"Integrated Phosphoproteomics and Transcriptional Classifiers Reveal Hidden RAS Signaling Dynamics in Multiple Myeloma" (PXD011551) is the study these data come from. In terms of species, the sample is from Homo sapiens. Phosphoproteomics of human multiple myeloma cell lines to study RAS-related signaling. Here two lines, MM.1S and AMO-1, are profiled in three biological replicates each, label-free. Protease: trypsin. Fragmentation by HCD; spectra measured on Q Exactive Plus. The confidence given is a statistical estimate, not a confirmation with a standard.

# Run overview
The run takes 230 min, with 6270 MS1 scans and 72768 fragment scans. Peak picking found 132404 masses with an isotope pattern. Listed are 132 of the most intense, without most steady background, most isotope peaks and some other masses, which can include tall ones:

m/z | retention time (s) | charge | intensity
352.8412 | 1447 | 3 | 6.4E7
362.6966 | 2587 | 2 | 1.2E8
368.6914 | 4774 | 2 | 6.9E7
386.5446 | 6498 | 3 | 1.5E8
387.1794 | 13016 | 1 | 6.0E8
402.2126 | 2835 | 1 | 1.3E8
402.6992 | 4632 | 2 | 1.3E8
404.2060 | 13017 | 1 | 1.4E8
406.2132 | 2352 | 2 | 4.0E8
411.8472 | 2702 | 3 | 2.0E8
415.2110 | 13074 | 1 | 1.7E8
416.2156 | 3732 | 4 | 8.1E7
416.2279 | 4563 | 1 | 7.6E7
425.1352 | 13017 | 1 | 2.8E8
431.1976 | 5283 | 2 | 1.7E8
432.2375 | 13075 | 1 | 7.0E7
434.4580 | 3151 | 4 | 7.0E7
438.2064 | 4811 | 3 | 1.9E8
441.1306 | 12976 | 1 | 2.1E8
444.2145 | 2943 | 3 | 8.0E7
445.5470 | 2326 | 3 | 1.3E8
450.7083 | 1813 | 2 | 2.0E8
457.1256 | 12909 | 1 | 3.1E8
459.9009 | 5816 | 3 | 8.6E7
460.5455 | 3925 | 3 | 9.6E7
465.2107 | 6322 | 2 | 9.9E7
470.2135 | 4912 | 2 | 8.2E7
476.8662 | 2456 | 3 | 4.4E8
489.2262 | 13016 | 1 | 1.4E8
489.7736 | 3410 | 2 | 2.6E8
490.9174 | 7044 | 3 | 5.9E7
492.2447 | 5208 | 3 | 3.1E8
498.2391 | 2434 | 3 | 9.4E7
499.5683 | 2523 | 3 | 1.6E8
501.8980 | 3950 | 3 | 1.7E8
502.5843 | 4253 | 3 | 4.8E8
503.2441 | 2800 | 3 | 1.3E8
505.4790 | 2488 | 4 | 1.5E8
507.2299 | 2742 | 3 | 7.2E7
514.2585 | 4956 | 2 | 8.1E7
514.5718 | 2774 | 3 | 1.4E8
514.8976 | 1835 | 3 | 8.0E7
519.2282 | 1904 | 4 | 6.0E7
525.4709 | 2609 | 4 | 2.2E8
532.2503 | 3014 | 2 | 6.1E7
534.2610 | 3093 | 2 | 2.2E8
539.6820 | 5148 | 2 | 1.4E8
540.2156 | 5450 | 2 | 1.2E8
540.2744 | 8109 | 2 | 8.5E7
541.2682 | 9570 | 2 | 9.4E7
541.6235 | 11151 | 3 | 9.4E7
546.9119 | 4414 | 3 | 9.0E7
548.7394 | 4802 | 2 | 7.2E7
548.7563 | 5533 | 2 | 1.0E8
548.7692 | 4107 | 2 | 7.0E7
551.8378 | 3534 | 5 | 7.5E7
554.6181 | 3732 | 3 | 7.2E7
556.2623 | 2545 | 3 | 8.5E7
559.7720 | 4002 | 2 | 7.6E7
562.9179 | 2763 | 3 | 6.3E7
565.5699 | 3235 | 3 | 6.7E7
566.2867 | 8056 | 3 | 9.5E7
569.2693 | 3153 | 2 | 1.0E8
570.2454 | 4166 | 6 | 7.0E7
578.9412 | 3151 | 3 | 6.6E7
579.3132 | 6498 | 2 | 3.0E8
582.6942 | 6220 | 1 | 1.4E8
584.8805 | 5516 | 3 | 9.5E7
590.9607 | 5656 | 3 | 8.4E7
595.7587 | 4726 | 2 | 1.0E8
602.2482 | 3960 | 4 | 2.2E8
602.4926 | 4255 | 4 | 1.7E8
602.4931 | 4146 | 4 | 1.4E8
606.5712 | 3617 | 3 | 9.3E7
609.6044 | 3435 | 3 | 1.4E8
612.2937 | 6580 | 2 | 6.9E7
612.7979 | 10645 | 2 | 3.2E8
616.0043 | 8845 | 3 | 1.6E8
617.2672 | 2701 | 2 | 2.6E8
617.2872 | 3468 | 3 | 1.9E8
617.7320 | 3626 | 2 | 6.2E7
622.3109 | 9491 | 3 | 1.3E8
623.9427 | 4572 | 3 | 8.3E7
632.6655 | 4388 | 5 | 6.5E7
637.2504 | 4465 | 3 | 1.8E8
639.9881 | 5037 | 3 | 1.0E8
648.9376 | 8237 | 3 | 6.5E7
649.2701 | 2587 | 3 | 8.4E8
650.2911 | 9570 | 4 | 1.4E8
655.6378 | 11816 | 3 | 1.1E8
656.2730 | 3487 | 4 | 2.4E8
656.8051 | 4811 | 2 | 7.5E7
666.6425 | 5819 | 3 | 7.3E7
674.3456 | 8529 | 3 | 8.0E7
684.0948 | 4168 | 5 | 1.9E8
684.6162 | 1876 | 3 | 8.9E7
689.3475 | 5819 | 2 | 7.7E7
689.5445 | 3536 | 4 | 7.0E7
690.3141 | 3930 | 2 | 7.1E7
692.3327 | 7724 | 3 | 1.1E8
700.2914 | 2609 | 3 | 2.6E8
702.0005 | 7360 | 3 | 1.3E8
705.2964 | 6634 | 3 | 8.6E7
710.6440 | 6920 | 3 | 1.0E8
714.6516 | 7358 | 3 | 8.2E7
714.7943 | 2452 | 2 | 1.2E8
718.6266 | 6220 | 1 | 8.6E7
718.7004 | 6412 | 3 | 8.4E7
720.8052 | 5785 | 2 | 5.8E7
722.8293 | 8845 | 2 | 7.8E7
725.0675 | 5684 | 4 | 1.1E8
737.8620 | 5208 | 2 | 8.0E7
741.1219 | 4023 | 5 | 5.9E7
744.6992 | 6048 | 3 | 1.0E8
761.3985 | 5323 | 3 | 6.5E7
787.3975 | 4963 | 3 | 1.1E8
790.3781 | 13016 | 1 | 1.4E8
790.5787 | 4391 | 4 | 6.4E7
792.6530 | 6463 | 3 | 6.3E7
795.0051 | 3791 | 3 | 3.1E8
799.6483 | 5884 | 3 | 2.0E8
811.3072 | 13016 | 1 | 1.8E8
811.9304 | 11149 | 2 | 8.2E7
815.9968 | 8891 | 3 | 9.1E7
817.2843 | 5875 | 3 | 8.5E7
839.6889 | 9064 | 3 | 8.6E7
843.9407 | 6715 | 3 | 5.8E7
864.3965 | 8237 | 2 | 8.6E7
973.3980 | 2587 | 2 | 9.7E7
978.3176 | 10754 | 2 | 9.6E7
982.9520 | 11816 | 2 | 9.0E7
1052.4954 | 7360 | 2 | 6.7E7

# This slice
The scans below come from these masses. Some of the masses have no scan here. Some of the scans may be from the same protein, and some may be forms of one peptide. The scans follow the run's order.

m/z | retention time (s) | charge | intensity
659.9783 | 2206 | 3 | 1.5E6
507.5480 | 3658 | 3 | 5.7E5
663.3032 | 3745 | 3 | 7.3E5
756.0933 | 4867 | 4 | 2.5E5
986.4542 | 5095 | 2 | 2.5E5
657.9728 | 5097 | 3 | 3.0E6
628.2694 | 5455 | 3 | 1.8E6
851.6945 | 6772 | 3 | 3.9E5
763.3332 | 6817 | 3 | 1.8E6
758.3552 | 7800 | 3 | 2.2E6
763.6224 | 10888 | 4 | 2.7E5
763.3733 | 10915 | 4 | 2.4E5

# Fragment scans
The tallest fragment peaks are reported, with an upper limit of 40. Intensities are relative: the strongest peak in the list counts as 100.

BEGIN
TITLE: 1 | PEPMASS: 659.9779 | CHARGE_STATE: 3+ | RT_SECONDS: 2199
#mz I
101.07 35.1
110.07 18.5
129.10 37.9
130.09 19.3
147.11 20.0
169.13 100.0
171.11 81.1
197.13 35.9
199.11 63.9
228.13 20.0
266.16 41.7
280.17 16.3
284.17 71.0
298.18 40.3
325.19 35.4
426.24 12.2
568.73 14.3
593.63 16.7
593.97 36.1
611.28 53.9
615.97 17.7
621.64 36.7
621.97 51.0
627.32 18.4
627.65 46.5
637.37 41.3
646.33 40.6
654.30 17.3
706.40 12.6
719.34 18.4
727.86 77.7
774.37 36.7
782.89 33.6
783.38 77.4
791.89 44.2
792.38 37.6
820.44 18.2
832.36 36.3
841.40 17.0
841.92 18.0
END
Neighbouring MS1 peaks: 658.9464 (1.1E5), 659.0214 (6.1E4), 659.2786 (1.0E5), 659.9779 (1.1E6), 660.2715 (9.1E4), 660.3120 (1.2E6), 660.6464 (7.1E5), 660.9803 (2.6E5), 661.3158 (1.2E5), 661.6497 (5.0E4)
What each peak is: 169.13 PV-CO internal, 171.11 a2, 727.86 y12-H3PO4²⁺, 284.17 y2, 199.11 b2, 791.89 y13-H3PO4²⁺, 266.16 y2-H2O, 637.37 y5, 646.33 y11-H3PO4²⁺, 298.18 b3, 129.10 y1-H2O, 832.36 y13-NH3²⁺, 197.13 PV internal, 325.19 PVQ internal, 101.07 imm(Q), 147.11 y1, 228.13 VQ internal, 130.09 y1-NH3, 110.07 imm(H), 627.32 prec-H3PO4³⁺, 820.44 y7-H3PO4, 654.30 prec-NH3³⁺, 280.17 b3-H2O, 706.40 y6-H3PO4, 426.24 b4
Proposed peptide: TPVQYSQQQNS[+79.9663]PQKHK
Estimated probability: 0.99
Protein: Proliferation marker protein Ki-67 (MKI67, P46013)

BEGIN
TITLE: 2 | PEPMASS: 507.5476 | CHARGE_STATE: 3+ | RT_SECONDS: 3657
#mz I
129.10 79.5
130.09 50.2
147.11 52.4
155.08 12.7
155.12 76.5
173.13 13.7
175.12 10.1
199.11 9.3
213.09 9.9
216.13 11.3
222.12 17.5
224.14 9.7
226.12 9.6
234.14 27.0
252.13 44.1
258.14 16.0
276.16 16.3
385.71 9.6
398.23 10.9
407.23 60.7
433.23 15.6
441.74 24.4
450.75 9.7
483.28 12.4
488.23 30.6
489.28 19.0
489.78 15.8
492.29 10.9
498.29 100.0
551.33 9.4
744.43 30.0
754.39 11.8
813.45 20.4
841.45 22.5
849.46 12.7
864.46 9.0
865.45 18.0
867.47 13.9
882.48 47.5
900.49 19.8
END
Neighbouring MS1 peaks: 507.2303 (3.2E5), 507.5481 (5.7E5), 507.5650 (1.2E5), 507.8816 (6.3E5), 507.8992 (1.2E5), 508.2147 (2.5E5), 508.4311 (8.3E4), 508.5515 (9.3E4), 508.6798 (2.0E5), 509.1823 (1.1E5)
What each peak is: 129.10 y1-H2O, 147.11 y1, 130.09 y1-NH3, 488.23 y4, 276.16 y2, 258.14 y2-H2O
Proposed peptide: VSRSSFS[+79.9663]SDPDEK
Estimated probability: 0.35
Close rivals: VSRSSFSS[+79.9663]DPDEK (prob. 0.20); VSRSS[+79.9663]FSSDPDEK (prob. 0.15); VSRS[+79.9663]SFSSDPDEK (prob. 0.10); something else (prob. 0.20)
Same sequence; the site is what is uncertain.
Protein: Proliferation marker protein Ki-67 (MKI67, P46013), if the peptide is right

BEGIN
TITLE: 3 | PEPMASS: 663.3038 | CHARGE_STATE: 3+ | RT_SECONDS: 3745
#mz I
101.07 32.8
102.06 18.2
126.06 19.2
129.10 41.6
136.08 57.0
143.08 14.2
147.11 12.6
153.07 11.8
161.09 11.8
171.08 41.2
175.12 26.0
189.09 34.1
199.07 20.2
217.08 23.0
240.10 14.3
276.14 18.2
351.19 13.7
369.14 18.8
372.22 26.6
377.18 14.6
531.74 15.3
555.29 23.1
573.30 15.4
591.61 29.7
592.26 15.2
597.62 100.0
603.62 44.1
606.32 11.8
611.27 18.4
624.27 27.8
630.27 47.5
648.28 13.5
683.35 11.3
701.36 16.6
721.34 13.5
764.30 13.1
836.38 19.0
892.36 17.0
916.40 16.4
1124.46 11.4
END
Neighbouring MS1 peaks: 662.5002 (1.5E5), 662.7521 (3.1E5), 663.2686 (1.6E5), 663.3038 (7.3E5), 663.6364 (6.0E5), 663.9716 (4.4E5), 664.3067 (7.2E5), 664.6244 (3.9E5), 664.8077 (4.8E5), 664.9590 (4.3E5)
What each peak is: 136.08 imm(Y), 129.10 y1-H2O, 101.07 imm(Q), 372.22 y3, 555.29 b5-H2O, 276.14 b2, 892.36 y7-NH3, 701.36 b6, 573.30 b5, 377.18 b3, 351.19 b6²⁺, 764.30 y6-NH3, 147.11 y1, 1124.46 y9, 683.35 b6-H2O
Proposed peptide: M[+15.9949]KTPVQYSQQQNS[+79.9663]PQK
Estimated probability: 0.90
Protein: Proliferation marker protein Ki-67 (MKI67, P46013)

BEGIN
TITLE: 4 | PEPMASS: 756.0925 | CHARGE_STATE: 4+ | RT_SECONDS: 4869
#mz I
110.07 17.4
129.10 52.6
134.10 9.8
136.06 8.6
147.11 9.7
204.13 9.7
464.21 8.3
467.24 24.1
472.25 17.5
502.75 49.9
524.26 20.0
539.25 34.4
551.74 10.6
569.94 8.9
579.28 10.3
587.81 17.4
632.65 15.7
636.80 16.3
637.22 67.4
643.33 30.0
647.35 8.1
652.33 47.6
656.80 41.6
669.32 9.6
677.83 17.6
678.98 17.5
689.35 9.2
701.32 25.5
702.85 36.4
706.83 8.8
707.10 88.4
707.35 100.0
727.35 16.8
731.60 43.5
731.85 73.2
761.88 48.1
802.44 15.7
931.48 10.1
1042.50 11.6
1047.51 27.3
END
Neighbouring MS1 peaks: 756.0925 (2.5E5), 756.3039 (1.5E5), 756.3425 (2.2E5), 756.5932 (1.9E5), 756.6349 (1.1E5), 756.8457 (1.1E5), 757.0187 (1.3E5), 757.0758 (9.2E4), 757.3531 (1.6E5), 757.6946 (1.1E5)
What each peak is: 731.85 prec-H3PO4⁴⁺ 13C, 129.10 y1-H2O, 502.75 b11-H3PO4²⁺, 761.88 y14-H3PO4²⁺, 652.33 b14-H3PO4²⁺, 731.60 prec-H3PO4⁴⁺, 643.33 y11²⁺, 701.32 b14²⁺, 467.24 b10-H3PO4²⁺, 677.83 y12-H3PO4²⁺, 110.07 imm(H), 587.81 b13-H3PO4²⁺, 636.80 b13²⁺, 802.44 y7, 1042.50 y9-NH3, 551.74 b11²⁺, 931.48 y8, 147.11 y1, 204.13 y2, 689.35 y6
Proposed peptide: SRPKSGGS[+79.9663]GHAVAEPAS[+79.9663]PEQELDQNKGK
Estimated probability: 0.30
Close rivals: SRPKS[+79.9663]GGSGHAVAEPAS[+79.9663]PEQELDQNKGK (prob. 0.30); S[+79.9663]RPKSGGSGHAVAEPAS[+79.9663]PEQELDQNKGK (prob. 0.25)
Same sequence; the site is what is uncertain.
Protein: Proliferation marker protein Ki-67 (MKI67, P46013)

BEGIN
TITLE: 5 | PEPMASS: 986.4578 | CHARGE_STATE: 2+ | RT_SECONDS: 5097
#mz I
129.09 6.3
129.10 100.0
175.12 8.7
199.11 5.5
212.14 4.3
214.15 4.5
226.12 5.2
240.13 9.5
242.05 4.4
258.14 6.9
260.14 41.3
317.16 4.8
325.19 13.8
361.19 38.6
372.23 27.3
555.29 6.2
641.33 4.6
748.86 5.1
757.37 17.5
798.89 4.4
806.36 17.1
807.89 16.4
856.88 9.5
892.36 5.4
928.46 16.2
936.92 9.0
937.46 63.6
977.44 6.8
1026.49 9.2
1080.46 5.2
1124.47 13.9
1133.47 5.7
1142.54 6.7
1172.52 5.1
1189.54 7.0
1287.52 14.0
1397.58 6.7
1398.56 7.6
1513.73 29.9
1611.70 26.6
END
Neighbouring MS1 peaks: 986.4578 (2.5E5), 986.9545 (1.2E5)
Relative to scan 3, this peptide measures about 15.99 Da lighter. The peaks in common include that scan's y3 and y9. Shifted by that mass: that scan's b2 to 260.14, b3 to 361.19.
What each peak is: 129.10 y1-H2O, 937.46 prec-H3PO4²⁺, 260.14 b2, 361.19 b3, 1513.73 y13-H3PO4, 372.23 y3, 1611.70 y13, 757.37 y13-H3PO4²⁺, 806.36 y13²⁺, 807.89 y14-H3PO4²⁺, 1287.52 y10, 1124.47 y9, 856.88 y14²⁺, 1026.49 y9-H3PO4, 1398.56 y11-NH3, 1189.54 y10-H3PO4, 258.14 y2-NH3, 977.44 prec-H2O²⁺, 1397.58 y11-H2O, 555.29 y5-H3PO4, 199.11 TP internal, 892.36 y7-NH3, 226.12 PQ internal
Proposed peptide: MKTPVQYSQQQNS[+79.9663]PQK
Estimated probability: 0.90
Protein: Proliferation marker protein Ki-67 (MKI67, P46013)

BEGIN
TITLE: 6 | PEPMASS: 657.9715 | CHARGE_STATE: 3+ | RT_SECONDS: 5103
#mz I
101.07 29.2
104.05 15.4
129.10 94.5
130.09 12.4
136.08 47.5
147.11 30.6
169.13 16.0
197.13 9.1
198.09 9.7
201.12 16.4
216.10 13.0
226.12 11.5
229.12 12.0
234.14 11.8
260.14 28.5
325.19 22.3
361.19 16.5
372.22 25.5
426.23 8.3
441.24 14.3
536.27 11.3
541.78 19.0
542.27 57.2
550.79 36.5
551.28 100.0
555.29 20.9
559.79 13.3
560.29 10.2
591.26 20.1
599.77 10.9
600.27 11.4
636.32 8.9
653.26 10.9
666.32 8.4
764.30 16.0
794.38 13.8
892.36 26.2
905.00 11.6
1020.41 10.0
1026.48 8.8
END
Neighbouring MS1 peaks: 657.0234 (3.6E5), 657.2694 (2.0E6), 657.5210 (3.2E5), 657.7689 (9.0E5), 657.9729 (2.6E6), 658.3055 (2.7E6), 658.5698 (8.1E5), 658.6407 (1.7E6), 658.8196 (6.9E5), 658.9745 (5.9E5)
Same neutral mass as scan 5, in a different charge state and at about the same time. Shared peaks include that scan's b2, b3 and y3.
What each peak is: 129.10 y1-H2O, 136.08 imm(Y), 147.11 y1, 101.07 imm(Q), 260.14 b2, 892.36 y7-NH3, 372.22 y3, 325.19 PVQ internal, 555.29 y5-H3PO4, 361.19 b3, 764.30 y6-NH3, 104.05 imm(M), 441.24 y4-H3PO4, 130.09 y1-NH3, 653.26 y5, 1020.41 y8-NH3, 426.23 TPVQ internal
Proposed peptide: MKTPVQYSQQQNS[+79.9663]PQK
Estimated probability: 0.90
Protein: Proliferation marker protein Ki-67 (MKI67, P46013)

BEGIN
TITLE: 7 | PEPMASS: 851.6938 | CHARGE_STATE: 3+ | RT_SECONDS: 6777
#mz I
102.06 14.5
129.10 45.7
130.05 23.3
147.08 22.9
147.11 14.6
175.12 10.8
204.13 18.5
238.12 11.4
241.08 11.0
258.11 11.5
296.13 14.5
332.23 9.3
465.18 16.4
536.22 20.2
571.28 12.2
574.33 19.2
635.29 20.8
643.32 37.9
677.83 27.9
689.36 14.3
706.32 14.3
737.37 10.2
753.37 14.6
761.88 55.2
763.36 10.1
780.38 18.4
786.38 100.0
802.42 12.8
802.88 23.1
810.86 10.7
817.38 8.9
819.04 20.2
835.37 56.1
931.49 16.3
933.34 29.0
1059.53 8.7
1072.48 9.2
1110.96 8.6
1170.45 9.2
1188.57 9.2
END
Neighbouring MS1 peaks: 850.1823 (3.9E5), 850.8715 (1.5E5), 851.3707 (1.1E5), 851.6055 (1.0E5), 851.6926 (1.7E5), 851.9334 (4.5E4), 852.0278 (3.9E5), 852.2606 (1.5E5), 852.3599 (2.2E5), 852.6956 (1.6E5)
What each peak is: 835.37 b10-H3PO4, 761.88 y14-H3PO4²⁺, 129.10 y1-H2O, 643.32 y11²⁺, 933.34 b10, 677.83 y12-H3PO4²⁺, 635.29 b8-H3PO4, 536.22 b7-H3PO4, 819.04 prec-H3PO4³⁺, 574.33 y5, 204.13 y2, 465.18 b6-H3PO4, 931.49 y8, 147.11 y1, 102.06 imm(E), 706.32 b9-H3PO4, 689.36 y6, 258.11 EQ internal, 810.86 y14²⁺, 332.23 y3, 1188.57 y10, 1170.45 b13-H3PO4, 1059.53 y9
Proposed peptide: SGGS[+79.9663]GHAVAEPAS[+79.9663]PEQELDQNKGK
Estimated probability: 0.50
Close rivals: S[+79.9663]GGSGHAVAEPAS[+79.9663]PEQELDQNKGK (prob. 0.50)
Same sequence; the site is what is uncertain.
Protein: Proliferation marker protein Ki-67 (MKI67, P46013)

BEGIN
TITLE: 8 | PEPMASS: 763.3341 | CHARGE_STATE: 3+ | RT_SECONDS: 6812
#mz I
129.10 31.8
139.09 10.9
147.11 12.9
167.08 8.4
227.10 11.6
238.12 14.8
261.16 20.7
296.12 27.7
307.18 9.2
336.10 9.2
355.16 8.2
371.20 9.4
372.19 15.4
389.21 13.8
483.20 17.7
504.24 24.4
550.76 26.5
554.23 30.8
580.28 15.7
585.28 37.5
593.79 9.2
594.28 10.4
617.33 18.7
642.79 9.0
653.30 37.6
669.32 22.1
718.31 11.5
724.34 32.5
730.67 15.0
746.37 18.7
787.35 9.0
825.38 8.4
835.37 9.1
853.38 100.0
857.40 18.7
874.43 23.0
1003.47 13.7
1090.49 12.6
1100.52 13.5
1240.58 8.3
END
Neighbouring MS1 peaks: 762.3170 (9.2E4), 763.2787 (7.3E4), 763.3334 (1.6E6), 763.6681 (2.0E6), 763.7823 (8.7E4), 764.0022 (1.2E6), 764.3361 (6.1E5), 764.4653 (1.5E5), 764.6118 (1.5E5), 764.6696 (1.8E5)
What each peak is: 853.38 b10, 653.30 b8, 585.28 y10-H3PO4²⁺, 724.34 b9, 129.10 y1-H2O, 554.23 b7, 550.76 y9²⁺, 504.24 y4, 874.43 y7, 669.32 y12-H3PO4²⁺, 261.16 y2, 617.33 y5, 857.40 y7-NH3, 746.37 y6, 483.20 b6, 372.19 y3-NH3, 730.67 prec-H3PO4³⁺, 389.21 y3, 1003.47 y8, 1100.52 y9, 147.11 y1, 1090.49 b13-H3PO4, 227.10 EP internal, 718.31 y12²⁺, 594.28 b14-H3PO4²⁺, 371.20 y3-H2O, 336.10 PAS[+79.9663] internal, 835.37 b10-H2O, 787.35 b17-H3PO4²⁺, 825.38 a10, 1240.58 y11-H3PO4, 355.16 PEQ internal
Proposed peptide: SGGSGHAVAEPAS[+79.9663]PEQELDQNK
Estimated probability: 0.99
Protein: Proliferation marker protein Ki-67 (MKI67, P46013)

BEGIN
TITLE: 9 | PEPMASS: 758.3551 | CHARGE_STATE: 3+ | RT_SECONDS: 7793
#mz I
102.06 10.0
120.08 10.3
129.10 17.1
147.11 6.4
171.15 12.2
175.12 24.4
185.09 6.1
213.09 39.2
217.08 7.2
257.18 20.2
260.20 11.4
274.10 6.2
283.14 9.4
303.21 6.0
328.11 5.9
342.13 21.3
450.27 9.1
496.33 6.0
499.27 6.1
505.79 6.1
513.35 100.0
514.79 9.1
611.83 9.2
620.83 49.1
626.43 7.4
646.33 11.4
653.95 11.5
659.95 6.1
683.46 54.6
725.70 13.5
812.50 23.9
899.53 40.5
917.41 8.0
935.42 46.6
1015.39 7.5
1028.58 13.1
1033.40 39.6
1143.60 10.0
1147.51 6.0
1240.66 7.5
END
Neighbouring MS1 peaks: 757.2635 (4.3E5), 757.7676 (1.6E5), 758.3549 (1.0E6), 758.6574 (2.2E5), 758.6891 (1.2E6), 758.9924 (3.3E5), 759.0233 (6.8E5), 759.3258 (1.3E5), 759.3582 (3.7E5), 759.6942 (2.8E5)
What each peak is: 513.35 y4, 683.46 y6, 620.83 y11²⁺, 935.42 b9-H3PO4, 899.53 y8, 1033.40 b9, 213.09 DP internal, 175.12 y1, 812.50 y7, 342.13 PDE internal, 257.18 y4²⁺, 725.70 prec-H3PO4³⁺, 1028.58 y9, 646.33 b6-H3PO4, 120.08 imm(F), 1143.60 y10, 102.06 imm(E), 611.83 y11-H2O²⁺, 450.27 y8²⁺, 514.79 y9²⁺, 1015.39 b9-H2O, 1240.66 y11, 626.43 y5, 217.08 ES internal, 274.10 SEG internal, 185.09 DP-CO internal, 505.79 y9-H2O²⁺, 499.27 b5-H3PO4, 303.21 y2, 496.33 y4-NH3, 328.11 DPD internal
Proposed peptide: VSRSS[+79.9663]FSSDPDESEGIPLKR
Estimated probability: 0.35
Close rivals: VSRS[+79.9663]SFSSDPDESEGIPLKR (prob. 0.25); VS[+79.9663]RSSFSSDPDESEGIPLKR (prob. 0.25); VSRSSFS[+79.9663]SDPDESEGIPLKR (prob. 0.10)
Same sequence; the site is what is uncertain.
Protein: a variant or close relative of Proliferation marker protein Ki-67 (MKI67, P46013)

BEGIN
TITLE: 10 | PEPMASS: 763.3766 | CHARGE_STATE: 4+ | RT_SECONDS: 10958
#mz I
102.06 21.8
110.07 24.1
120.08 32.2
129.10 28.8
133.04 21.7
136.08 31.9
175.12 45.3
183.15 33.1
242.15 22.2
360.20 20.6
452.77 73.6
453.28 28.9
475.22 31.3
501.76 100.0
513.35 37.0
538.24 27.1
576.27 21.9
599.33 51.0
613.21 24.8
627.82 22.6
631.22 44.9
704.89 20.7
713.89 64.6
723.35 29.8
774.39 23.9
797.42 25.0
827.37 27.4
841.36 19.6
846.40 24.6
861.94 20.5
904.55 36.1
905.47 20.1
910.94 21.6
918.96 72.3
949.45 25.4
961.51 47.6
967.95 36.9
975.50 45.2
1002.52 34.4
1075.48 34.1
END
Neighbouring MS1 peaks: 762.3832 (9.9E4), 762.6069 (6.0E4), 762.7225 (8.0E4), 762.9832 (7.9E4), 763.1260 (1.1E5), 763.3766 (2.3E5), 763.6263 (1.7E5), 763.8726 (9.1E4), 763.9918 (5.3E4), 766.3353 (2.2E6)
What each peak is: 501.76 y8²⁺, 452.77 y8-H3PO4²⁺, 918.96 b16-H3PO4²⁺, 175.12 y1, 975.50 b17-H3PO4²⁺, 513.35 y4, 967.95 b16²⁺, 904.55 y8-H3PO4, 1002.52 y8, 120.08 imm(F), 797.42 b14-H3PO4²⁺, 846.40 b14²⁺, 110.07 imm(H), 102.06 imm(E), 910.94 b15²⁺, 861.94 b15-H3PO4²⁺, 905.47 y7
Proposed peptide: RVS[+79.9663]FGGHLRPELFDENLPPNT[+79.9663]PLKR via the M+1 peak
Estimated probability: 0.90
Protein: Proliferation marker protein Ki-67 (MKI67, P46013)

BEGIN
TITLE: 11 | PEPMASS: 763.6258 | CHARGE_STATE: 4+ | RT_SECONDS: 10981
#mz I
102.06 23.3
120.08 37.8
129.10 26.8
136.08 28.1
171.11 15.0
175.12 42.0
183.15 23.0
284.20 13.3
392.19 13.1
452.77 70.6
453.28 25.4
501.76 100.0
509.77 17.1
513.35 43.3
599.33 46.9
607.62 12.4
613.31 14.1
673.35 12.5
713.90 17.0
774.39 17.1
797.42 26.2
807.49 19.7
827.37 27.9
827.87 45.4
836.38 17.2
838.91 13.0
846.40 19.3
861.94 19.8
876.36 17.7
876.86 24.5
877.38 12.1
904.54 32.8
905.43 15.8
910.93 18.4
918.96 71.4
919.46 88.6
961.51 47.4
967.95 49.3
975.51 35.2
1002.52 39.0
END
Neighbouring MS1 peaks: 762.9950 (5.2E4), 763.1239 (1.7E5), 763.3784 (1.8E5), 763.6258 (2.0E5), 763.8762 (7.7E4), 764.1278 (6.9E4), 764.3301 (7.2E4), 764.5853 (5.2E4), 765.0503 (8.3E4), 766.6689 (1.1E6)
What each peak is: 501.76 y8²⁺, 919.46 b16-H3PO4²⁺ 13C, 918.96 b16-H3PO4²⁺, 452.77 y8-H3PO4²⁺, 967.95 b16²⁺, 513.35 y4, 175.12 y1, 1002.52 y8, 120.08 b2-NH3²⁺, 975.51 b17-H3PO4²⁺, 904.54 y8-H3PO4, 797.42 b14-H3PO4²⁺, 102.06 imm(E), 861.94 b15-H3PO4²⁺, 807.49 y7-H3PO4, 846.40 b14²⁺, 910.93 b15²⁺, 607.62 b15³⁺
Proposed peptide: RVS[+79.9663]FGGHLRPELFDENLPPNT[+79.9663]PLKR via the M+2 peak
Estimated probability: 0.90
Protein: Proliferation marker protein Ki-67 (MKI67, P46013)

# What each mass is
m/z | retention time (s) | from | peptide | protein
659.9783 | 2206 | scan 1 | TPVQYSQQQNS[+79.9663]PQKHK | MKI67
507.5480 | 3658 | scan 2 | VSRSSFS[+79.9663]SDPDEK (only a guess) | MKI67, if the peptide is right
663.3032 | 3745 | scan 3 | M[+15.9949]KTPVQYSQQQNS[+79.9663]PQK | MKI67
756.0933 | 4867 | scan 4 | SRPKSGGS[+79.9663]GHAVAEPAS[+79.9663]PEQELDQNKGK (site uncertain) | MKI67
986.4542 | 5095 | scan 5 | MKTPVQYSQQQNS[+79.9663]PQK | MKI67
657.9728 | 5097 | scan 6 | MKTPVQYSQQQNS[+79.9663]PQK | MKI67
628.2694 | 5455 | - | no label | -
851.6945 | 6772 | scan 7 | SGGS[+79.9663]GHAVAEPAS[+79.9663]PEQELDQNKGK (site uncertain) | MKI67
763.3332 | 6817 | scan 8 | SGGSGHAVAEPAS[+79.9663]PEQELDQNK | MKI67
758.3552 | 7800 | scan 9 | VSRSS[+79.9663]FSSDPDESEGIPLKR (site uncertain) | a variant or close relative of MKI67
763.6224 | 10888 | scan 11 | RVS[+79.9663]FGGHLRPELFDENLPPNT[+79.9663]PLKR via the M+2 peak | MKI67
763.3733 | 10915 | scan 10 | RVS[+79.9663]FGGHLRPELFDENLPPNT[+79.9663]PLKR via the M+1 peak | MKI67

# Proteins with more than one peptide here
- Scans 1, 3, 4, 5, 6, 7, 8, 9, 10 and 11: 7 peptides of Proliferation marker protein Ki-67 (MKI67, P46013) or of its close relatives. Scan 2 may belong here too.